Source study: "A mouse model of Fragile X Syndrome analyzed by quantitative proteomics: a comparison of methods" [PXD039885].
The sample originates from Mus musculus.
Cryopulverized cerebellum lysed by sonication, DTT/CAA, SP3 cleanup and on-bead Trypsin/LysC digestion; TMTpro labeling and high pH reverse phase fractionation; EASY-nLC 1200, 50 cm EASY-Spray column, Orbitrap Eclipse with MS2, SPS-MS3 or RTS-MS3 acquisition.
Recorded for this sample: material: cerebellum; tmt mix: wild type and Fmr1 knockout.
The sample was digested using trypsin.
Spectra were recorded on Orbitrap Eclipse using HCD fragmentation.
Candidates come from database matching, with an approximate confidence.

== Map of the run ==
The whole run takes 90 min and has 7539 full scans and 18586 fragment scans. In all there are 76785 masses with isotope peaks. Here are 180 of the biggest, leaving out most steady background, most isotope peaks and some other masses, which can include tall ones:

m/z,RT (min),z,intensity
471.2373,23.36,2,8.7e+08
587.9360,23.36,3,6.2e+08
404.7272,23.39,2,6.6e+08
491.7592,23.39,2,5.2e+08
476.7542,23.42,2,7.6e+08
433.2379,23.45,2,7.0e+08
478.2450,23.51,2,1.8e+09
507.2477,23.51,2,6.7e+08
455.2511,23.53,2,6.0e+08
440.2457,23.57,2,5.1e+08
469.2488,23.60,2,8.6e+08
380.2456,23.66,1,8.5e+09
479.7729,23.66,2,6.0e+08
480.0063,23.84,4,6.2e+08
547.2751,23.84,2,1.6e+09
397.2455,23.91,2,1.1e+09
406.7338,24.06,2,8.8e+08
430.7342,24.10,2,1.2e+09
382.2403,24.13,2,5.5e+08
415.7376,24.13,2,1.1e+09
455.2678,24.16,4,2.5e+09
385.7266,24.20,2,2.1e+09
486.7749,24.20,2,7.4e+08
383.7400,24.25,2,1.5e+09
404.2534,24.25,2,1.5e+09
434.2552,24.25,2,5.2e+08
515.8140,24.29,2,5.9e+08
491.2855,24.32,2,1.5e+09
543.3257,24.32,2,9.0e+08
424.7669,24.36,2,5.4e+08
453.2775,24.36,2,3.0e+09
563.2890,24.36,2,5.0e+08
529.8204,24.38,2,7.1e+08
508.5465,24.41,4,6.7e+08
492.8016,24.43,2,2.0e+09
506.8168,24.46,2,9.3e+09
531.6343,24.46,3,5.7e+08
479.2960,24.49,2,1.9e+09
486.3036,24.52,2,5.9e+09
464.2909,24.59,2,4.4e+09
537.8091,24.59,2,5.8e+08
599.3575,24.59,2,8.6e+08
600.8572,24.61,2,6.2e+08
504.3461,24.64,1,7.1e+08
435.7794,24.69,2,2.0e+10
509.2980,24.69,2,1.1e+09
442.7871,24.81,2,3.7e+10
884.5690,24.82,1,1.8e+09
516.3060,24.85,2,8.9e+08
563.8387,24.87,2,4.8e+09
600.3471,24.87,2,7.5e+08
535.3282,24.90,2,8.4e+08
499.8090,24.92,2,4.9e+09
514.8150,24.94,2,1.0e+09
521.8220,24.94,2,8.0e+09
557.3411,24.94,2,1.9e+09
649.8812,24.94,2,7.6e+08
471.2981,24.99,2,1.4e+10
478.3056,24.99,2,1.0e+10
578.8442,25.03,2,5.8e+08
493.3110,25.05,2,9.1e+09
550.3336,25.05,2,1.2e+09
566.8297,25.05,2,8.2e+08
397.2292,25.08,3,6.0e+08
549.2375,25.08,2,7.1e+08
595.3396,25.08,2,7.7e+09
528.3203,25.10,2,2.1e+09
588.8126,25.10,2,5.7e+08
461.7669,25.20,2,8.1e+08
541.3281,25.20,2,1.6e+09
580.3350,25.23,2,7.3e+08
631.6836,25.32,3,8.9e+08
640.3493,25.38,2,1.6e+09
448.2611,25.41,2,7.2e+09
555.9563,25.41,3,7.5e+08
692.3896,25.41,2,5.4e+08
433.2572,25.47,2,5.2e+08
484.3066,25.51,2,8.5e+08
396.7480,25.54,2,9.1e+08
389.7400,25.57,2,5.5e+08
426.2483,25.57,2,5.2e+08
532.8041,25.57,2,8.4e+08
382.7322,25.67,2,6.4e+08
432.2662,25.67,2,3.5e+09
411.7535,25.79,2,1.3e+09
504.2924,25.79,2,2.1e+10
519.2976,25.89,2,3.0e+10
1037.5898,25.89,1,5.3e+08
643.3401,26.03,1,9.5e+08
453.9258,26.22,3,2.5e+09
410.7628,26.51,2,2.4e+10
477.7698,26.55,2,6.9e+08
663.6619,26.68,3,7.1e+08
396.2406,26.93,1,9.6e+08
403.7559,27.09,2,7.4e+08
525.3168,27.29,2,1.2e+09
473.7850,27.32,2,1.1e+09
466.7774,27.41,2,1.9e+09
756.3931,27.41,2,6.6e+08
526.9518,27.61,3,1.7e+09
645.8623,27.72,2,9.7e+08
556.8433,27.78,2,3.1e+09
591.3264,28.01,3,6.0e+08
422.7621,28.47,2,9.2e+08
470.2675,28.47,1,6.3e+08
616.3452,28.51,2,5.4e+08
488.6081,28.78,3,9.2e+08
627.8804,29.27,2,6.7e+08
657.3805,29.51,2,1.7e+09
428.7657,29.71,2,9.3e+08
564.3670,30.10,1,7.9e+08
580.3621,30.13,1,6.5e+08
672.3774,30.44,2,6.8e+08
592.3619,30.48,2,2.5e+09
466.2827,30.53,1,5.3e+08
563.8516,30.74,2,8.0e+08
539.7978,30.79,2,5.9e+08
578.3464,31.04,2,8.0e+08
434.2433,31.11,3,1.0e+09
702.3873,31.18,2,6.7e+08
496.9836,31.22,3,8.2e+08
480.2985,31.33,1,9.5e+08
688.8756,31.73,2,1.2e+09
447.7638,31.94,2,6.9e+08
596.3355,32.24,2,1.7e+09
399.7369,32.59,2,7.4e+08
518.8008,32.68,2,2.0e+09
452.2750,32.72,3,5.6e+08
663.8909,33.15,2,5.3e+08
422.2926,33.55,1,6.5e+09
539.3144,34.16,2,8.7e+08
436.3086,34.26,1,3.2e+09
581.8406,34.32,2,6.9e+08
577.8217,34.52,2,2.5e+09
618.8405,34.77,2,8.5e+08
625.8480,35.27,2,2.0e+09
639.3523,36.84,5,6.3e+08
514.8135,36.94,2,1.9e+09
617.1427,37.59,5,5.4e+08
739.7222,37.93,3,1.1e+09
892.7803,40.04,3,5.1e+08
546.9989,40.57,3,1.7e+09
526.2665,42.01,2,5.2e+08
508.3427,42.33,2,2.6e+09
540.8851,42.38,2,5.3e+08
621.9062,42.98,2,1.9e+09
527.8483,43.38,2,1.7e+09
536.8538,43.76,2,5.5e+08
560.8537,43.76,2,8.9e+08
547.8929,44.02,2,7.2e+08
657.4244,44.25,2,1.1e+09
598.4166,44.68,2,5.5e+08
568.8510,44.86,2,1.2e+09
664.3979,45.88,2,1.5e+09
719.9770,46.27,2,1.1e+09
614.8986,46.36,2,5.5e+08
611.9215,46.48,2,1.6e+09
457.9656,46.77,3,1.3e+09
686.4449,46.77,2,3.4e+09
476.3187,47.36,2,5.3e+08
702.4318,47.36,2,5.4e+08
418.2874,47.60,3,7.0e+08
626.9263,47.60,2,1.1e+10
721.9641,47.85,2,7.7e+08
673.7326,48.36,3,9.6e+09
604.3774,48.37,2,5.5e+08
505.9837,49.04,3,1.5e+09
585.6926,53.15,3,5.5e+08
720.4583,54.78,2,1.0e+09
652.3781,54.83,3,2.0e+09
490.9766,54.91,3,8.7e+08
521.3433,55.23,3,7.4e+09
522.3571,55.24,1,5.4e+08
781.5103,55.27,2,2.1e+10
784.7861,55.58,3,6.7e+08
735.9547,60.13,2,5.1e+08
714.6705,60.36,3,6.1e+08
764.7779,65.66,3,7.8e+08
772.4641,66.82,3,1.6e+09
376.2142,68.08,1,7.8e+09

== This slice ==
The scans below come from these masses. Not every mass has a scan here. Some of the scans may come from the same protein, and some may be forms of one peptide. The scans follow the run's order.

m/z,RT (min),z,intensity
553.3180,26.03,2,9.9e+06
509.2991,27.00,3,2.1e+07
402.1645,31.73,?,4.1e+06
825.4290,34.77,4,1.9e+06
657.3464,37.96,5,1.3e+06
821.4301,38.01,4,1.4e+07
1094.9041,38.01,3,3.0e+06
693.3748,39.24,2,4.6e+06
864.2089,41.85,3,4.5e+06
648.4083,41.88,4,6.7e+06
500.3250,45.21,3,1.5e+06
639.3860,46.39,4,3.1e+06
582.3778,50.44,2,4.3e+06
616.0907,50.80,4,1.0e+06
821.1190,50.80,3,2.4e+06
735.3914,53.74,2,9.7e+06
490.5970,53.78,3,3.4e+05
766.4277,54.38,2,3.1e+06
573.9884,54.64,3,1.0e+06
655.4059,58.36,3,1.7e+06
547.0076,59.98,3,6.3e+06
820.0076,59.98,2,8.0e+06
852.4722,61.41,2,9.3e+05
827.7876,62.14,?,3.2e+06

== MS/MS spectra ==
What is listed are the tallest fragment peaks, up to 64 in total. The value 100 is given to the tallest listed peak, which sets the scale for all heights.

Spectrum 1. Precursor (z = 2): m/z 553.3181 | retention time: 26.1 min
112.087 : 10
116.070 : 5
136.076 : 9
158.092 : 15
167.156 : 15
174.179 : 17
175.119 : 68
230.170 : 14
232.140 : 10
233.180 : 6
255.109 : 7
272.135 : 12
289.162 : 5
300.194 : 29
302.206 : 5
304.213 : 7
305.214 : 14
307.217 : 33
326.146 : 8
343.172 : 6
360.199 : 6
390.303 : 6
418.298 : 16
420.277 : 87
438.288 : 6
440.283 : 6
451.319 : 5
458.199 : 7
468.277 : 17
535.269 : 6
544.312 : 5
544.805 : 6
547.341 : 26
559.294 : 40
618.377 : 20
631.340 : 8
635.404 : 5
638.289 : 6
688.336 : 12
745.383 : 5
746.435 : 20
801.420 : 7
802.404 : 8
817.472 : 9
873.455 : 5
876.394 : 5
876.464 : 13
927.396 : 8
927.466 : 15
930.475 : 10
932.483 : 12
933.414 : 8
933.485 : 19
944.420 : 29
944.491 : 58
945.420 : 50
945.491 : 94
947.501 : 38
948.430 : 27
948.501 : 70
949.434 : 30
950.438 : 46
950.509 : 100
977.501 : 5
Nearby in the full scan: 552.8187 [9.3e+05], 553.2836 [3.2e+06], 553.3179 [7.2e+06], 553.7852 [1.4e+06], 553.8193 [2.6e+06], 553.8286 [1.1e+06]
Fragment annotation: immonium R-NH3 = 112.087; y1-NH3 = 158.092; y1 = 175.119; y2-NH3 = 272.135; y2 = 289.162; whole tag = 305.214; y3-NH3 = 343.172; y3 = 360.199; a1 = 390.303; b1 = 418.298; p-H2O++ = 544.312; p-NH3++ = 544.805; b2 = 547.341; y5 = 559.294; b3 = 618.377; y6 = 688.336; b4 = 746.435; b5 = 817.472
Sequence: [+304.2071]-LEAQANR, firm, 99%
Protein: Mitochondrial potassium channel (Ccdc51, Q3URS9)

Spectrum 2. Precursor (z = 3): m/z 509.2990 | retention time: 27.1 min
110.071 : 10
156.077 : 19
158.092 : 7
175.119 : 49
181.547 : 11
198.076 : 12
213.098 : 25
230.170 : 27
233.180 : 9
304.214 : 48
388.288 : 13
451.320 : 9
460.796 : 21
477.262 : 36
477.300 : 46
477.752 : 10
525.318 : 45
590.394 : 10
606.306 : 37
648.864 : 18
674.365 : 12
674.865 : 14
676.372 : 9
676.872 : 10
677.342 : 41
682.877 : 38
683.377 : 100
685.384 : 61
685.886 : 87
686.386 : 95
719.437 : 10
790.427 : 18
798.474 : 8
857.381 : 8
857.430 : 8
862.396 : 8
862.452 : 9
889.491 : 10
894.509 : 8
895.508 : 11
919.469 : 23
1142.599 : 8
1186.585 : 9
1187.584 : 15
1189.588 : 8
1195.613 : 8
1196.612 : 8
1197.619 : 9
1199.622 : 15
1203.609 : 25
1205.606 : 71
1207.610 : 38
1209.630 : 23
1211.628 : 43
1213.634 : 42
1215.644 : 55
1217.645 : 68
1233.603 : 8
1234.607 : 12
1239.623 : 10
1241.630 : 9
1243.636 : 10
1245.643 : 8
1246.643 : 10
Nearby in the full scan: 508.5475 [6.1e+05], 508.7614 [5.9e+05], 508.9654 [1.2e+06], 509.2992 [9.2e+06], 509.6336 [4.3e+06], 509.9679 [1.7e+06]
Fragment annotation: y1-NH3 = 158.092; y1 = 175.119; y2++ = 304.214; y5++ = 460.796; b2 = 477.262; y6++ = 525.318; y2-NH3 = 590.394; b3 = 606.306; b4 = 677.342; y3-NH3 = 719.437; b5 = 790.427; b6 = 919.469
Sequence: [+304.2071]-GDEALEK[+304.2071]R, firm, 99%
Protein: Phosphoserine aminotransferase (Psat1, Q99K85)

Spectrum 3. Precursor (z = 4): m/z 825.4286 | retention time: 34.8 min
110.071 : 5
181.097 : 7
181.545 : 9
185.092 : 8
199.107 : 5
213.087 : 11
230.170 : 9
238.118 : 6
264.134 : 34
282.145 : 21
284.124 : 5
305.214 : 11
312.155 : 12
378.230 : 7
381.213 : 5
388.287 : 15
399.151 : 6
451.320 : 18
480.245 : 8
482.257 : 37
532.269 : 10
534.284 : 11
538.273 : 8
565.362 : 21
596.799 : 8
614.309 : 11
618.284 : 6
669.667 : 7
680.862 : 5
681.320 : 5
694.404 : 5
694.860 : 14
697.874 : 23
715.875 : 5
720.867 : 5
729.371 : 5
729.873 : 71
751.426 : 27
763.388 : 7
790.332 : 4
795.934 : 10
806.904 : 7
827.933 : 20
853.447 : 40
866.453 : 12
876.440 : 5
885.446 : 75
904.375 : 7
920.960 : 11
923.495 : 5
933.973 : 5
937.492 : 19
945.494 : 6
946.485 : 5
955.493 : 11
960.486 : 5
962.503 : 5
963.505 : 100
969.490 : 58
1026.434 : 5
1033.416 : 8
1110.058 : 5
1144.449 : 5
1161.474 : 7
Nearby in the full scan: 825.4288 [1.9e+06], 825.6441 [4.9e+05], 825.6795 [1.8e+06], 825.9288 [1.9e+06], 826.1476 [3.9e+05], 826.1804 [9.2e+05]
Fragment annotation: internal PT-H2O = 181.097; internal DP-CO = 185.092; internal PT = 199.107; internal DP = 213.087; internal DPA = 284.124; whole tag = 305.214; internal PVD = 312.155; internal PDGE = 399.151; y1 = 451.320; internal PVDPA = 480.245; y6++ = 482.257; b3 = 534.284; y2 = 565.362; b4 = 681.320; y3 = 694.404; b8-H2O++ = 720.867; b8++ = 729.873; y4 = 751.426; b10++ = 827.933; y5 = 866.453; b11-H2O++ = 876.440; b11++ = 885.446; b12++ = 933.973; y6-H2O = 945.494; y6-NH3 = 946.485; b13-H2O++ = 960.486; y6 = 963.505; b13++ = 969.490; b7 = 1026.434; b16-H2O++ = 1110.058
Sequence: [+304.2071]-GGDM[+15.9949]SEEK[+304.2071]PVDPAPTTVPDGENK[+304.2071], firm, 99%
Protein: Thioredoxin-related transmembrane protein 2 (Tmx2, Q9D710)

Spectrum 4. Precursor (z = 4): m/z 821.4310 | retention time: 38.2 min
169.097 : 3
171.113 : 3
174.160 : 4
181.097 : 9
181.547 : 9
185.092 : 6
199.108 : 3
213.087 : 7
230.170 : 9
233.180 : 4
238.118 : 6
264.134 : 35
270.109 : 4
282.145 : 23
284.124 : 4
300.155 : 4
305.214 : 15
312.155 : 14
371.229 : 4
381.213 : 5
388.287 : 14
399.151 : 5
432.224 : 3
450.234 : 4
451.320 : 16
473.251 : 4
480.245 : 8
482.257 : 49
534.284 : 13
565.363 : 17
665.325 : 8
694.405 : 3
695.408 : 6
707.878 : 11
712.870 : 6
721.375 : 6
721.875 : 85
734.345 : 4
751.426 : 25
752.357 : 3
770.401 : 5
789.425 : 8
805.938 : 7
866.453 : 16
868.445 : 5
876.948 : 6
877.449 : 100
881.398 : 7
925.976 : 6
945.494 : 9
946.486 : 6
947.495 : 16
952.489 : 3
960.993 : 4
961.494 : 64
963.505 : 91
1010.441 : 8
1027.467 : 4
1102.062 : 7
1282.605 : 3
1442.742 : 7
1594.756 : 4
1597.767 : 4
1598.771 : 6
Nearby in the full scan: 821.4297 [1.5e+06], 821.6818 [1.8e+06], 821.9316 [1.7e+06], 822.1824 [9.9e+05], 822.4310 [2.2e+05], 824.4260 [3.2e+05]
Compared with scan 3, this peptide measures about 15.99 Da lighter. The peaks in common include scan 3's b3, y1, y2, y3, y4, y5, y6 and y6++. Shifted by that mass, divided by the ion's charge: that scan's b4 to 665.325, b7 to 1010.441, b8++ to 721.875, b11++ to 877.449, b12++ to 925.976.
Fragment annotation: internal PA = 169.097; internal PT-CO = 171.113; internal PT-H2O = 181.097; internal DP-CO = 185.092; internal PT = 199.108; internal DP = 213.087; internal PDG = 270.109; internal PTT-H2O = 282.145; internal DPA = 284.124; internal PTT = 300.155; whole tag = 305.214; internal PVD = 312.155; internal PDGE = 399.151; y1 = 451.320; y6-H2O++ = 473.251; internal PVDPA = 480.245; y6++ = 482.257; b3 = 534.284; y2 = 565.363; b4 = 665.325; y3 = 694.405; y11-H2O++ = 707.878; b8-H2O++ = 712.870; b8++ = 721.875; b5-H2O = 734.345; y4 = 751.426; b5 = 752.357; b9++ = 770.401; y5 = 866.453; b11-H2O++ = 868.445; b11++ = 877.449; b6 = 881.398; b12++ = 925.976; y6-H2O = 945.494; y6-NH3 = 946.486; b13-H2O++ = 952.489; b13++ = 961.494; y6 = 963.505; b7 = 1010.441; b16-H2O++ = 1102.062; b8 = 1442.742
Sequence: [+304.2071]-GGDMSEEK[+304.2071]PVDPAPTTVPDGENK[+304.2071], firm, 99%
Protein: Thioredoxin-related transmembrane protein 2 (Tmx2, Q9D710)

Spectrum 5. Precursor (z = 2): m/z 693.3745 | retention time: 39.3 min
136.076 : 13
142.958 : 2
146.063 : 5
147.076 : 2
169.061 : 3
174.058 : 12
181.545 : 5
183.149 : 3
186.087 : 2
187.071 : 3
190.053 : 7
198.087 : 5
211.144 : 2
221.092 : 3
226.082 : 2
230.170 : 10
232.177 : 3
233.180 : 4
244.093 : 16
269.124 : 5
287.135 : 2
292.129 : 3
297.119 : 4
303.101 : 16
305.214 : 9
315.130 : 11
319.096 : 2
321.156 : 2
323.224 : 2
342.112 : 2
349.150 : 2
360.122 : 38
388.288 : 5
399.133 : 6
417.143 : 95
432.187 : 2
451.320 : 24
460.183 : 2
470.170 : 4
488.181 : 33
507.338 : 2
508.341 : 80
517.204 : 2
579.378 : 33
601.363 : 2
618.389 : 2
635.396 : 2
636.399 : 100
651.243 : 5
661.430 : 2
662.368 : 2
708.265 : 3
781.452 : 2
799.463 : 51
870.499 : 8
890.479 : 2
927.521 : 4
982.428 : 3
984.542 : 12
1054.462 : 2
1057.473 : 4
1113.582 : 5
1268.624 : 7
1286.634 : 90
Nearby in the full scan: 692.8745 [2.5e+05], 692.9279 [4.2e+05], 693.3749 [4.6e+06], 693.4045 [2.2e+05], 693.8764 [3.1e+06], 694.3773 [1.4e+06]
Fragment annotation: -
Sequence: unidentified

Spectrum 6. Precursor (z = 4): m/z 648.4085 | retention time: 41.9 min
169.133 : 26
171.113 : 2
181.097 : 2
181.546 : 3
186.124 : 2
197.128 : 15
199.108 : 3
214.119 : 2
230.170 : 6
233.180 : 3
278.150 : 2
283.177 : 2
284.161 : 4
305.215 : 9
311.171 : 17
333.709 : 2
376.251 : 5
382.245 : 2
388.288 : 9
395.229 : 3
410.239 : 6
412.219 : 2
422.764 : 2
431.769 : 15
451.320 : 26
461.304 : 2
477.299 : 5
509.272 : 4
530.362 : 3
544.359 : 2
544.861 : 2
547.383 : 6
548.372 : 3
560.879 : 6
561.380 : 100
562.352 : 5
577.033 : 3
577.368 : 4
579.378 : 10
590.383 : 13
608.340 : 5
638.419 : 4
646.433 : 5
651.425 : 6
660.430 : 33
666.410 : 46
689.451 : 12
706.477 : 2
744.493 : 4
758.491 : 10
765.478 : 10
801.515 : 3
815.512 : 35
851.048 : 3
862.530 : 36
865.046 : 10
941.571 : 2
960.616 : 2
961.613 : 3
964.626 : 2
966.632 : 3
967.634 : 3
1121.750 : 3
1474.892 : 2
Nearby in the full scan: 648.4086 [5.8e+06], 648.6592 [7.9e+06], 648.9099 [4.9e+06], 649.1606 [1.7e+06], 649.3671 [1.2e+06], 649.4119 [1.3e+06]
Fragment annotation: internal PV-CO = 169.133; internal PT-CO = 171.113; internal PT-H2O = 181.097; internal VN-CO = 186.124; internal PV = 197.128; internal PT = 199.108; internal VN = 214.119; internal PVS = 284.161; whole tag = 305.215; internal PVN = 311.171; y3++ = 333.709; b1 = 376.251; internal PTPV = 395.229; internal PVNV = 410.239; internal TPVN = 412.219; y5-H2O++ = 422.764; y5++ = 431.769; y1 = 451.320; b2 = 477.299; internal PTPVN = 509.272; internal K[+304.2071]P = 530.362; b5++ = 561.380; y2-NH3 = 562.352; y2 = 579.378; b3 = 590.383; internal PTPVNV = 608.340; b7-H2O++ = 651.425; b7++ = 660.430; y3 = 666.410; b4 = 689.451; b9++ = 758.491; y4 = 765.478; b10++ = 815.512; y5 = 862.530; b11++ = 865.046; b5 = 1121.750
Sequence: [+304.2071]-ATLVK[+304.2071]PTPVNVPVSQK[+304.2071], firm, 99%
Protein: Programmed cell death 6-interacting protein (Pdcd6ip, Q9WU78)

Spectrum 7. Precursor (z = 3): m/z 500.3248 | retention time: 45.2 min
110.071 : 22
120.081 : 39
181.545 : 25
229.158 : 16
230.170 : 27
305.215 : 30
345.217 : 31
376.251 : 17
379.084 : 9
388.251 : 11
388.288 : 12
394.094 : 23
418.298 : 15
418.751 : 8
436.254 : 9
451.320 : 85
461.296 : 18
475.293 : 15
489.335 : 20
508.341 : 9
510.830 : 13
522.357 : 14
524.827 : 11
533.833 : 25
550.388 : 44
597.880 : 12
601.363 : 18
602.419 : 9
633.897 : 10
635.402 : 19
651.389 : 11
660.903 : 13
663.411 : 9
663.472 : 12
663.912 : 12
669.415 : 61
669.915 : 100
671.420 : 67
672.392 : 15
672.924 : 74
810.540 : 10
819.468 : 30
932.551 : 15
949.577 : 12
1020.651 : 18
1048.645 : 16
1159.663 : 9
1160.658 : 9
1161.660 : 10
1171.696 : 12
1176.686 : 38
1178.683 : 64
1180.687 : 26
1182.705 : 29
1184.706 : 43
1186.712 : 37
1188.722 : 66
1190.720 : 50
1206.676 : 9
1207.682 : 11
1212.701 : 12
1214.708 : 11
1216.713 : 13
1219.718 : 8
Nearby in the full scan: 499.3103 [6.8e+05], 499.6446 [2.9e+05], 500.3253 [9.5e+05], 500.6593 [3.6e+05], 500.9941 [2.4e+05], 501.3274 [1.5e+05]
Fragment annotation: immonium F = 120.081; whole tag = 305.215; b3++ = 345.217; b1 = 418.298; b4++ = 418.751; y1 = 451.320; b5++ = 475.293; b6++ = 524.827; y2 = 550.388; y3 = 663.472; b3-H2O = 671.420; y4 = 810.540; b4-NH3 = 819.468; b5-NH3 = 932.551; b5 = 949.577; a6 = 1020.651; b6 = 1048.645
Sequence: [+304.2071]-LRDFLVK[+304.2071], firm, 99%
Protein: DNA polymerase subunit gamma-2 (Polg2, Q9QZM2)

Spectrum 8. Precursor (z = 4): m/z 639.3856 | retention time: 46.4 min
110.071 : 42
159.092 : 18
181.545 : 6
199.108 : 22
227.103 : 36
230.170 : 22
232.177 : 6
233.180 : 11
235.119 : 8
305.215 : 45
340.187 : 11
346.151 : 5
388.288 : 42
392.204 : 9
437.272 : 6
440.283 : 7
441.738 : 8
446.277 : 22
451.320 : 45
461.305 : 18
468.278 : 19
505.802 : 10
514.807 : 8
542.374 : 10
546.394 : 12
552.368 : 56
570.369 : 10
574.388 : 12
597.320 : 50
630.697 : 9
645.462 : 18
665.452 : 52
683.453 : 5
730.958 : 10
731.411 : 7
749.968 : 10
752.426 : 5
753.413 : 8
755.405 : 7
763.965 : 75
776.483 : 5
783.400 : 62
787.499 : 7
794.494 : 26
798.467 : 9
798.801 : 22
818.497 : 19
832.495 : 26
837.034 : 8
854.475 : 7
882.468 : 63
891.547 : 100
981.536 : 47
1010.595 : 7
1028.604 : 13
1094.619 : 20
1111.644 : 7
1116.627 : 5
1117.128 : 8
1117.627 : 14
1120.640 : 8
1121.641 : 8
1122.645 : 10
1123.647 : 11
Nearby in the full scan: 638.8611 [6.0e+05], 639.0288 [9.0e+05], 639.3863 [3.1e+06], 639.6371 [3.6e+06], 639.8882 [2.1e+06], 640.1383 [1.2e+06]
Fragment annotation: immonium H = 110.071; immonium W = 159.092; internal PE-CO = 199.108; internal PE = 227.103; internal HP = 235.119; whole tag = 305.215; internal PEL = 340.187; y5-H2O++ = 437.272; a1 = 440.283; y5++ = 446.277; y1 = 451.320; b1 = 468.278; y6-H2O++ = 505.802; y6++ = 514.807; internal K[+304.2071]H-CO = 542.374; internal IK[+304.2071] = 546.394; y2 = 552.368; internal K[+304.2071]H = 570.369; b2 = 597.320; b10+++ = 630.697; internal VIK[+304.2071] = 645.462; y3 = 665.452; internal IK[+304.2071]H = 683.453; y7++ = 730.958; a3 = 755.405; b7++ = 763.965; y4-H2O = 776.483; b3 = 783.400; y8++ = 787.499; y4 = 794.494; b8++ = 832.495; y9++ = 837.034; a4 = 854.475; b4 = 882.468; y5 = 891.547; b5 = 981.536; y6-H2O = 1010.595; y6 = 1028.604; b6 = 1094.619
Sequence: [+304.2071]-YEWVVIK[+304.2071]HPELTK[+304.2071], firm, 99%
Protein: TBC1 domain family member 24 (Tbc1d24, Q3UUG6)

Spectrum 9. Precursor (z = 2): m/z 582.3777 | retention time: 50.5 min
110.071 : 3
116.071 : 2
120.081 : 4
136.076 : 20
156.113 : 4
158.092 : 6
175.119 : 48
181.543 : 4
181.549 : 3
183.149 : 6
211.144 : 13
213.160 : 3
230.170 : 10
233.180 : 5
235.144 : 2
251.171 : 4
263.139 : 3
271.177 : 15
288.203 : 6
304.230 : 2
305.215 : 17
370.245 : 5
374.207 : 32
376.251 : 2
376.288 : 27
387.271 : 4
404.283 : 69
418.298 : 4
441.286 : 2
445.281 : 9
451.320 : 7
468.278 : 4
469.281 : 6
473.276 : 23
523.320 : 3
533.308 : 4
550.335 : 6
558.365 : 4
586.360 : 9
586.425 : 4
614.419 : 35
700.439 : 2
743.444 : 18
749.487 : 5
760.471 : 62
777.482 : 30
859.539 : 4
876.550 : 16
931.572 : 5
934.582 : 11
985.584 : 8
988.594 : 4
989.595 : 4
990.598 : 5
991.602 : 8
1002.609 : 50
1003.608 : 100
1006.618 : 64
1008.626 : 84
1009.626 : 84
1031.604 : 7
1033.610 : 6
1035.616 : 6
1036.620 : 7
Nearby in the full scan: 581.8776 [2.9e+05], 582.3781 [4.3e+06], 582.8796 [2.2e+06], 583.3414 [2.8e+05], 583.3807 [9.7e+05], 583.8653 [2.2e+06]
Fragment annotation: immonium Y = 136.076; y1-NH3 = 158.092; y1 = 175.119; y2-NH3 = 271.177; y2 = 288.203; whole tag = 305.215; y3-NH3 = 370.245; internal PLY = 374.207; a1 = 376.288; y3 = 387.271; b1 = 404.283; internal PLYV = 473.276; y4-NH3 = 533.308; y4 = 550.335; internal PLYVL = 586.360; a3 = 586.425; b3 = 614.419; y6-NH3 = 743.444; a4 = 749.487; y6 = 760.471; b4 = 777.482; b5 = 876.550
Sequence: [+304.2071]-VPLYVLR, firm, 99%
Protein: U8 snoRNA-decapping enzyme (Nudt16, Q6P3D0)

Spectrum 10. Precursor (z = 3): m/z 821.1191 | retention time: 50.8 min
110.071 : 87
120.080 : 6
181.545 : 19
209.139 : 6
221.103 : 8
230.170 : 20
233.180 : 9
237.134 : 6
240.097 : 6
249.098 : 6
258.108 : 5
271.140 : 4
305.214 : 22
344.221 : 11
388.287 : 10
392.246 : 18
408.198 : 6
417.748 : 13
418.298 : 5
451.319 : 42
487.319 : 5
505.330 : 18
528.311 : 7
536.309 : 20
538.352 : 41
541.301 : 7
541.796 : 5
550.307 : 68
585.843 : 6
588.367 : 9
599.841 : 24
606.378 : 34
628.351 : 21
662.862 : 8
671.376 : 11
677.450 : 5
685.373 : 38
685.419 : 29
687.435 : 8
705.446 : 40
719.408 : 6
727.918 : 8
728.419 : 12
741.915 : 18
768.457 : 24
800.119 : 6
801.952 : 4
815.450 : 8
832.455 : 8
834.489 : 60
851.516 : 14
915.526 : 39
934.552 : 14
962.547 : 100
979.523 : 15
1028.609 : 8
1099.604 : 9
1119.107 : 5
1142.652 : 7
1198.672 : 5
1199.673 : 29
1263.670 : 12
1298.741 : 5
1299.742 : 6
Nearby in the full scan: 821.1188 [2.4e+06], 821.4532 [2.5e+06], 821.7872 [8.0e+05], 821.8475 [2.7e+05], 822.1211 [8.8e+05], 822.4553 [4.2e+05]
Fragment annotation: immonium H = 110.071; immonium F = 120.080; internal HV-CO = 209.139; internal HV = 237.134; internal EQ-H2O = 240.097; internal EQ = 258.108; internal VGN = 271.140; whole tag = 305.214; b1 = 392.246; internal IFM[+15.9949] = 408.198; y1 = 451.319; b2-H2O = 487.319; b2 = 505.330; y2 = 538.352; b7-H2O++ = 541.301; b7-NH3++ = 541.796; b7++ = 550.307; b3-H2O = 588.367; b8++ = 599.841; b3 = 606.378; b9++ = 628.351; a4 = 677.450; b10++ = 685.373; y3 = 685.419; b4-H2O = 687.435; b4 = 705.446; b11++ = 741.915; y4-CH4SO = 768.457; b12++ = 815.450; y4 = 832.455; b5 = 834.489; y5-CH4SO = 915.526; a6 = 934.552; b6 = 962.547; y5 = 979.523; y6-CH4SO = 1028.609; b7 = 1099.604; y7-CH4SO = 1142.652; b8 = 1198.672; y8-CH4SO = 1199.673; y8 = 1263.670; y9-CH4SO = 1298.741; y9-CH4SO isotope = 1299.742
Sequence: [+304.2071]-SITVEQHVGNIFM[+15.9949]FSK[+304.2071], firm, 99%
Protein: Thioredoxin-related transmembrane protein 2 (Tmx2, Q9D710)

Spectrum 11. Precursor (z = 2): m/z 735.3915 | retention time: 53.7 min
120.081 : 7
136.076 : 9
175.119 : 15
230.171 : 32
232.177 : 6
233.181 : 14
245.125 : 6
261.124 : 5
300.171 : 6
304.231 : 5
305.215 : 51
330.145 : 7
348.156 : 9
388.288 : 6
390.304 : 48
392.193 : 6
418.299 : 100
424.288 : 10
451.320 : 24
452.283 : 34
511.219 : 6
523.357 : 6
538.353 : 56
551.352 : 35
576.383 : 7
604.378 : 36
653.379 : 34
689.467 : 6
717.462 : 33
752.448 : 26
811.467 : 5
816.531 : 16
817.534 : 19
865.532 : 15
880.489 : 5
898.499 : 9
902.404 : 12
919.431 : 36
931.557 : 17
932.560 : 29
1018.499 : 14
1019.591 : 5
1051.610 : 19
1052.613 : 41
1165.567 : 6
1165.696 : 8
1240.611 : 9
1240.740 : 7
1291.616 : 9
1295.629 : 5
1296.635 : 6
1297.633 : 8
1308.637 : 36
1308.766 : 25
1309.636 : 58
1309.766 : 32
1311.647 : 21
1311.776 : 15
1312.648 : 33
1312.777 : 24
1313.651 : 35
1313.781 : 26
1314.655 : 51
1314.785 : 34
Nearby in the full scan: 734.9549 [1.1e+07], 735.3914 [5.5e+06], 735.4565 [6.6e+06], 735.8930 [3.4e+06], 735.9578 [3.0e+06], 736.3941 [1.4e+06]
Fragment annotation: immonium F = 120.081; immonium Y = 136.076; y1 = 175.119; y2-NH3 = 245.125; whole tag = 305.215; y3-NH3 = 392.193; a1 = 424.288; b1 = 452.283; a2 = 523.357; b2 = 551.352; b4 = 811.467; b5-H2O = 880.489; b5 = 898.499; y7-NH3 = 902.404; y7 = 919.431; y8 = 1018.499
Sequence: [+304.2071]-FVPYSYFSR, firm, 99%
Protein: Oxysterol-binding protein 1 (Osbp, Q3B7Z2)
Apparently also in the isolation window: [+304.2071]-IWLVDSK[+304.2071]/2 at m/z 734.95, with y1 = 451.320; y2 = 538.353; b2 = 604.378; y3 = 653.379; b3 = 717.462; y4 = 752.448; b4 = 816.531; y5 = 865.532; b5 = 931.557; y6 = 1051.610

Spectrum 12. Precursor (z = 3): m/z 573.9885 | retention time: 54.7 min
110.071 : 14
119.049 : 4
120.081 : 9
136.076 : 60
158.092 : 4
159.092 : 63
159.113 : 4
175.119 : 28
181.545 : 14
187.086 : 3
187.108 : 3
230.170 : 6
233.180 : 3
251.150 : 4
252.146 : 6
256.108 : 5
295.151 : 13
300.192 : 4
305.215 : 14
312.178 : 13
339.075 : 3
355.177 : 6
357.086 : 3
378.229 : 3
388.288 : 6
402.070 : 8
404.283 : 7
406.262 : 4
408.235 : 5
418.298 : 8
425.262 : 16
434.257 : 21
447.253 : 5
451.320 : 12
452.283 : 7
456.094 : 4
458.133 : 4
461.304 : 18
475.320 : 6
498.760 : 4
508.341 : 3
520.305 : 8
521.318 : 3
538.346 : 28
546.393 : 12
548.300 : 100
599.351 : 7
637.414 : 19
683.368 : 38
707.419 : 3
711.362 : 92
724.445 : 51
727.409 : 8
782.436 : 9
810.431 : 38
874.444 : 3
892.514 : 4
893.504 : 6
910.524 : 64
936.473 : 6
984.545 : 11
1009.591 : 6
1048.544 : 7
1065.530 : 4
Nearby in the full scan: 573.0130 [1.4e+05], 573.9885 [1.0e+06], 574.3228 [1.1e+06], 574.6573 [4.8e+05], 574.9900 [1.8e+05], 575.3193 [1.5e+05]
Fragment annotation: immonium H = 110.071; immonium Y = 136.076; y1-NH3 = 158.092; immonium W = 159.092; internal SV-CO = 159.113; y1 = 175.119; internal SV = 187.108; internal LH = 251.150; y2-NH3 = 295.151; internal SVL = 300.192; whole tag = 305.215; y2 = 312.178; a1 = 406.262; y3-NH3 = 408.235; y3 = 425.262; b1 = 434.257; y7-NH3++ = 447.253; a2 = 520.305; y4-NH3 = 521.318; y4 = 538.346; b2 = 548.300; y5 = 637.414; a3 = 683.368; y6-NH3 = 707.419; b3 = 711.362; y6 = 724.445; a4 = 782.436; b4 = 810.431; y7-H2O = 892.514; y7-NH3 = 893.504; y7 = 910.524; y8 = 1009.591; b6-H2O = 1065.530
Sequence: [+304.2071]-ENYVWSVLLHR, firm, 99%
Protein: Golgi-specific brefeldin A-resistance guanine nucleotide exchange factor 1 (Gbf1, Q6DFZ1)

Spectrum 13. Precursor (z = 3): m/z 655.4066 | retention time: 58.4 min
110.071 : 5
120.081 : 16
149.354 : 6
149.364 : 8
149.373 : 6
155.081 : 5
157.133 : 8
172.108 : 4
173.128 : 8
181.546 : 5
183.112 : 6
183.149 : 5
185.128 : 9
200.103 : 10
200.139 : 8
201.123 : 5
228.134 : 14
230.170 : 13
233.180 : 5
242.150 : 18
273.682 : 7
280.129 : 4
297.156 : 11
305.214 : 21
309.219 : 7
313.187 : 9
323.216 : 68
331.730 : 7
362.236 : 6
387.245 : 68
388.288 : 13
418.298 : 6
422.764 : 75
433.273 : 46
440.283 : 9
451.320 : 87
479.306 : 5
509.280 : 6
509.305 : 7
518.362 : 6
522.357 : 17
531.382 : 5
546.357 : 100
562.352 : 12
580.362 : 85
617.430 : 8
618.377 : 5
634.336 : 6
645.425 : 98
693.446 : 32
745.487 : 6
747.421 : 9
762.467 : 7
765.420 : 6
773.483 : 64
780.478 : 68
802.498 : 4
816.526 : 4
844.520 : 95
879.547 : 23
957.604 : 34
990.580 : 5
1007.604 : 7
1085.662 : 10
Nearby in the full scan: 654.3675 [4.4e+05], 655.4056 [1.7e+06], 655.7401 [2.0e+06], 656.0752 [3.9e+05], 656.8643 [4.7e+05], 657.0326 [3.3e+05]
Fragment annotation: internal AL-CO = 157.133; internal QA-CO = 172.108; internal SL-CO = 173.128; internal SL-H2O = 183.112; internal AL = 185.128; internal QA = 200.103; internal VQ-CO = 200.139; internal SL = 201.123; internal VQ = 228.134; internal LQ = 242.150; whole tag = 305.214; internal QAL = 313.187; b1 = 433.273; y1 = 451.320; a2 = 518.362; b2 = 546.357; y2-H2O = 562.352; y2 = 580.362; a3 = 617.430; b3 = 645.425; y3 = 693.446; a4 = 745.487; y4-H2O = 762.467; b4 = 773.483; y4 = 780.478; a5 = 816.526; b5 = 844.520; y5 = 879.547; b6 = 957.604; y6-NH3 = 990.580; y6 = 1007.604; b7 = 1085.662
Sequence: [+304.2071]-QLVQALQVSLEK[+304.2071], firm, 99%
Protein: Golgin subfamily A member 3 (Golga3, P55937)

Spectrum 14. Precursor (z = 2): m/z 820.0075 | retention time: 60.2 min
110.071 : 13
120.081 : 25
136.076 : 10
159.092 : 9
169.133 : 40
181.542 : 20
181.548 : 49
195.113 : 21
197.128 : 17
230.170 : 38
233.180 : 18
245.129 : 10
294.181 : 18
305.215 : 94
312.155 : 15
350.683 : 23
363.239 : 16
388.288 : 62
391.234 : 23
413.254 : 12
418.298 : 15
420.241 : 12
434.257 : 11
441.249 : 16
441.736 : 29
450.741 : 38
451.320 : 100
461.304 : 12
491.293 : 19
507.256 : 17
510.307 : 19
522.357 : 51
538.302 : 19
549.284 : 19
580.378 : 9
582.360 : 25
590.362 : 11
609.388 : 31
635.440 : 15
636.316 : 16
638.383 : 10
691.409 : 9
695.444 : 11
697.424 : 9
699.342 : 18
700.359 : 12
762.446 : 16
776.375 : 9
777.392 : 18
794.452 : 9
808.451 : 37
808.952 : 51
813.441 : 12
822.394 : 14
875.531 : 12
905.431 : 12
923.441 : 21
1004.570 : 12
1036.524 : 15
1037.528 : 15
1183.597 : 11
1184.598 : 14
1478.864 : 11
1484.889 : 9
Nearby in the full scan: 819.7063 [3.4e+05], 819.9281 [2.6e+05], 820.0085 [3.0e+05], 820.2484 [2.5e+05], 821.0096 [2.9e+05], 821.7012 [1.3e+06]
Fragment annotation: immonium W = 159.092; whole tag = 305.215; y1 = 451.320; b1 = 491.293; y2 = 522.357; b2 = 590.362; y3 = 635.440; b3 = 691.409; b4 = 762.446; b5 = 875.531; b6 = 1004.570
Sequence: [+304.2071]-WVTALELAK[+304.2071], firm, 99%
Protein: Oxysterol-binding protein 1 (Osbp, Q3B7Z2)
Apparently also in the isolation window: [+304.2071]-EDSWTLFK[+304.2071]PPPVFPVDNSSAK[+304.2071]/4 at m/z 819.21, with b2 = 549.284; y3 = 609.388; b3 = 636.316; b4 = 822.394; b5 = 923.441; b6 = 1036.524; b7 = 1183.597

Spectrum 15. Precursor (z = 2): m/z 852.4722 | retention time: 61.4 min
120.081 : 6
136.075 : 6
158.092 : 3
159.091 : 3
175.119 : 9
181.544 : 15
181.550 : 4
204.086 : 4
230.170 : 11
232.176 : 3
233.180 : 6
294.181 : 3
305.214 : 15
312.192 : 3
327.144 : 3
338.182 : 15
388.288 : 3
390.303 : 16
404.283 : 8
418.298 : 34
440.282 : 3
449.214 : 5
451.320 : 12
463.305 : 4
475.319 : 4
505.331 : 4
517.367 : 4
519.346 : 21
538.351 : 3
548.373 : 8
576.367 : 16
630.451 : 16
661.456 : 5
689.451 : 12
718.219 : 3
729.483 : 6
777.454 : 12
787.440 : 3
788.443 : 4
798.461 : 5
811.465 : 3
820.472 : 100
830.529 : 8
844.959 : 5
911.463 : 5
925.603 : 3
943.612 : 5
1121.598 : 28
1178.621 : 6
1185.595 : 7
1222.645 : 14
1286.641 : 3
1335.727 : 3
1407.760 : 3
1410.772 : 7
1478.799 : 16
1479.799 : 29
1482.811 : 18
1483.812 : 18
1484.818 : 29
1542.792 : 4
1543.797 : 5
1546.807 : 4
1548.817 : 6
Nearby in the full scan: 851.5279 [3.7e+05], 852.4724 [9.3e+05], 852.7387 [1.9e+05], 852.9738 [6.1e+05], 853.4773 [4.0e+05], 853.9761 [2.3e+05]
Fragment annotation: immonium F = 120.081; immonium Y = 136.075; y1-NH3 = 158.092; y1 = 175.119; internal TPI-H2O = 294.181; whole tag = 305.214; internal TPI = 312.192; y2 = 338.182; a1 = 390.303; b1 = 418.298; y3-H2O = 449.214; b2 = 519.346; b4 = 729.483; p-CH4SO++ = 820.472; b5 = 830.529; y7-CH4SO = 911.463; b6-H2O = 925.603; b6 = 943.612; y9-CH4SO = 1121.598; y9 = 1185.595; y10-CH4SO = 1222.645; y10 = 1286.641
Sequence: [+304.2071]-LTPITIFM[+15.9949]EYR, firm, 99%
Protein: Integrin alpha-V (Itgav, P43406)

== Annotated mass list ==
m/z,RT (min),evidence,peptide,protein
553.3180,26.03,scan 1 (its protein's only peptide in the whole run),[+304.2071]-LEAQANR,Ccdc51 (rests on one peptide)
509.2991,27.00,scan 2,[+304.2071]-GDEALEK[+304.2071]R,Psat1
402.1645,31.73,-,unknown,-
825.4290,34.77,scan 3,[+304.2071]-GGDM[+15.9949]SEEK[+304.2071]PVDPAPTTVPDGENK[+304.2071],Tmx2
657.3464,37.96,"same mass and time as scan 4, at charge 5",[+304.2071]-GGDMSEEK[+304.2071]PVDPAPTTVPDGENK[+304.2071],Tmx2
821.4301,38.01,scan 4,[+304.2071]-GGDMSEEK[+304.2071]PVDPAPTTVPDGENK[+304.2071],Tmx2
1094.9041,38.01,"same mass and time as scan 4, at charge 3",[+304.2071]-GGDMSEEK[+304.2071]PVDPAPTTVPDGENK[+304.2071],Tmx2
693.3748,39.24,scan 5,unknown,-
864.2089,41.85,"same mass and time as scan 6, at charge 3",[+304.2071]-ATLVK[+304.2071]PTPVNVPVSQK[+304.2071],Pdcd6ip
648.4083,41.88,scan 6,[+304.2071]-ATLVK[+304.2071]PTPVNVPVSQK[+304.2071],Pdcd6ip
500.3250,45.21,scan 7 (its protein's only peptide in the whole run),[+304.2071]-LRDFLVK[+304.2071],Polg2 (rests on one peptide)
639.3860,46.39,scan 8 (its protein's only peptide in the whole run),[+304.2071]-YEWVVIK[+304.2071]HPELTK[+304.2071],Tbc1d24 (rests on one peptide)
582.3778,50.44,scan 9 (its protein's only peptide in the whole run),[+304.2071]-VPLYVLR,Nudt16 (rests on one peptide)
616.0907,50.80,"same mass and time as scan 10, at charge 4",[+304.2071]-SITVEQHVGNIFM[+15.9949]FSK[+304.2071],Tmx2
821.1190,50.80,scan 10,[+304.2071]-SITVEQHVGNIFM[+15.9949]FSK[+304.2071],Tmx2
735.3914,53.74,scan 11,[+304.2071]-FVPYSYFSR,Osbp
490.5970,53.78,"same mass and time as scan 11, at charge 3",[+304.2071]-FVPYSYFSR,Osbp
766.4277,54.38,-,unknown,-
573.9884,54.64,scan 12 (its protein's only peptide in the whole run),[+304.2071]-ENYVWSVLLHR,Gbf1 (rests on one peptide)
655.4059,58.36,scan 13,[+304.2071]-QLVQALQVSLEK[+304.2071],Golga3
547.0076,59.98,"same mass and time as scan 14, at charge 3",[+304.2071]-WVTALELAK[+304.2071],Osbp
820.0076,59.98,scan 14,[+304.2071]-WVTALELAK[+304.2071],Osbp
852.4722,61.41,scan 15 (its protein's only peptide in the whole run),[+304.2071]-LTPITIFM[+15.9949]EYR,Itgav (rests on one peptide)
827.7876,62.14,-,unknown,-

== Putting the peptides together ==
- Scans 3, 4 and 10: 2 peptides of Thioredoxin-related transmembrane protein 2 (Tmx2, Q9D710). These scans cover residues 83-98 and 270-292 of its 295 residues.
- Scans 11 and 14: 2 peptides of Oxysterol-binding protein 1 (Osbp, Q3B7Z2). These scans cover residues 170-178 and 611-619 of its 805 residues.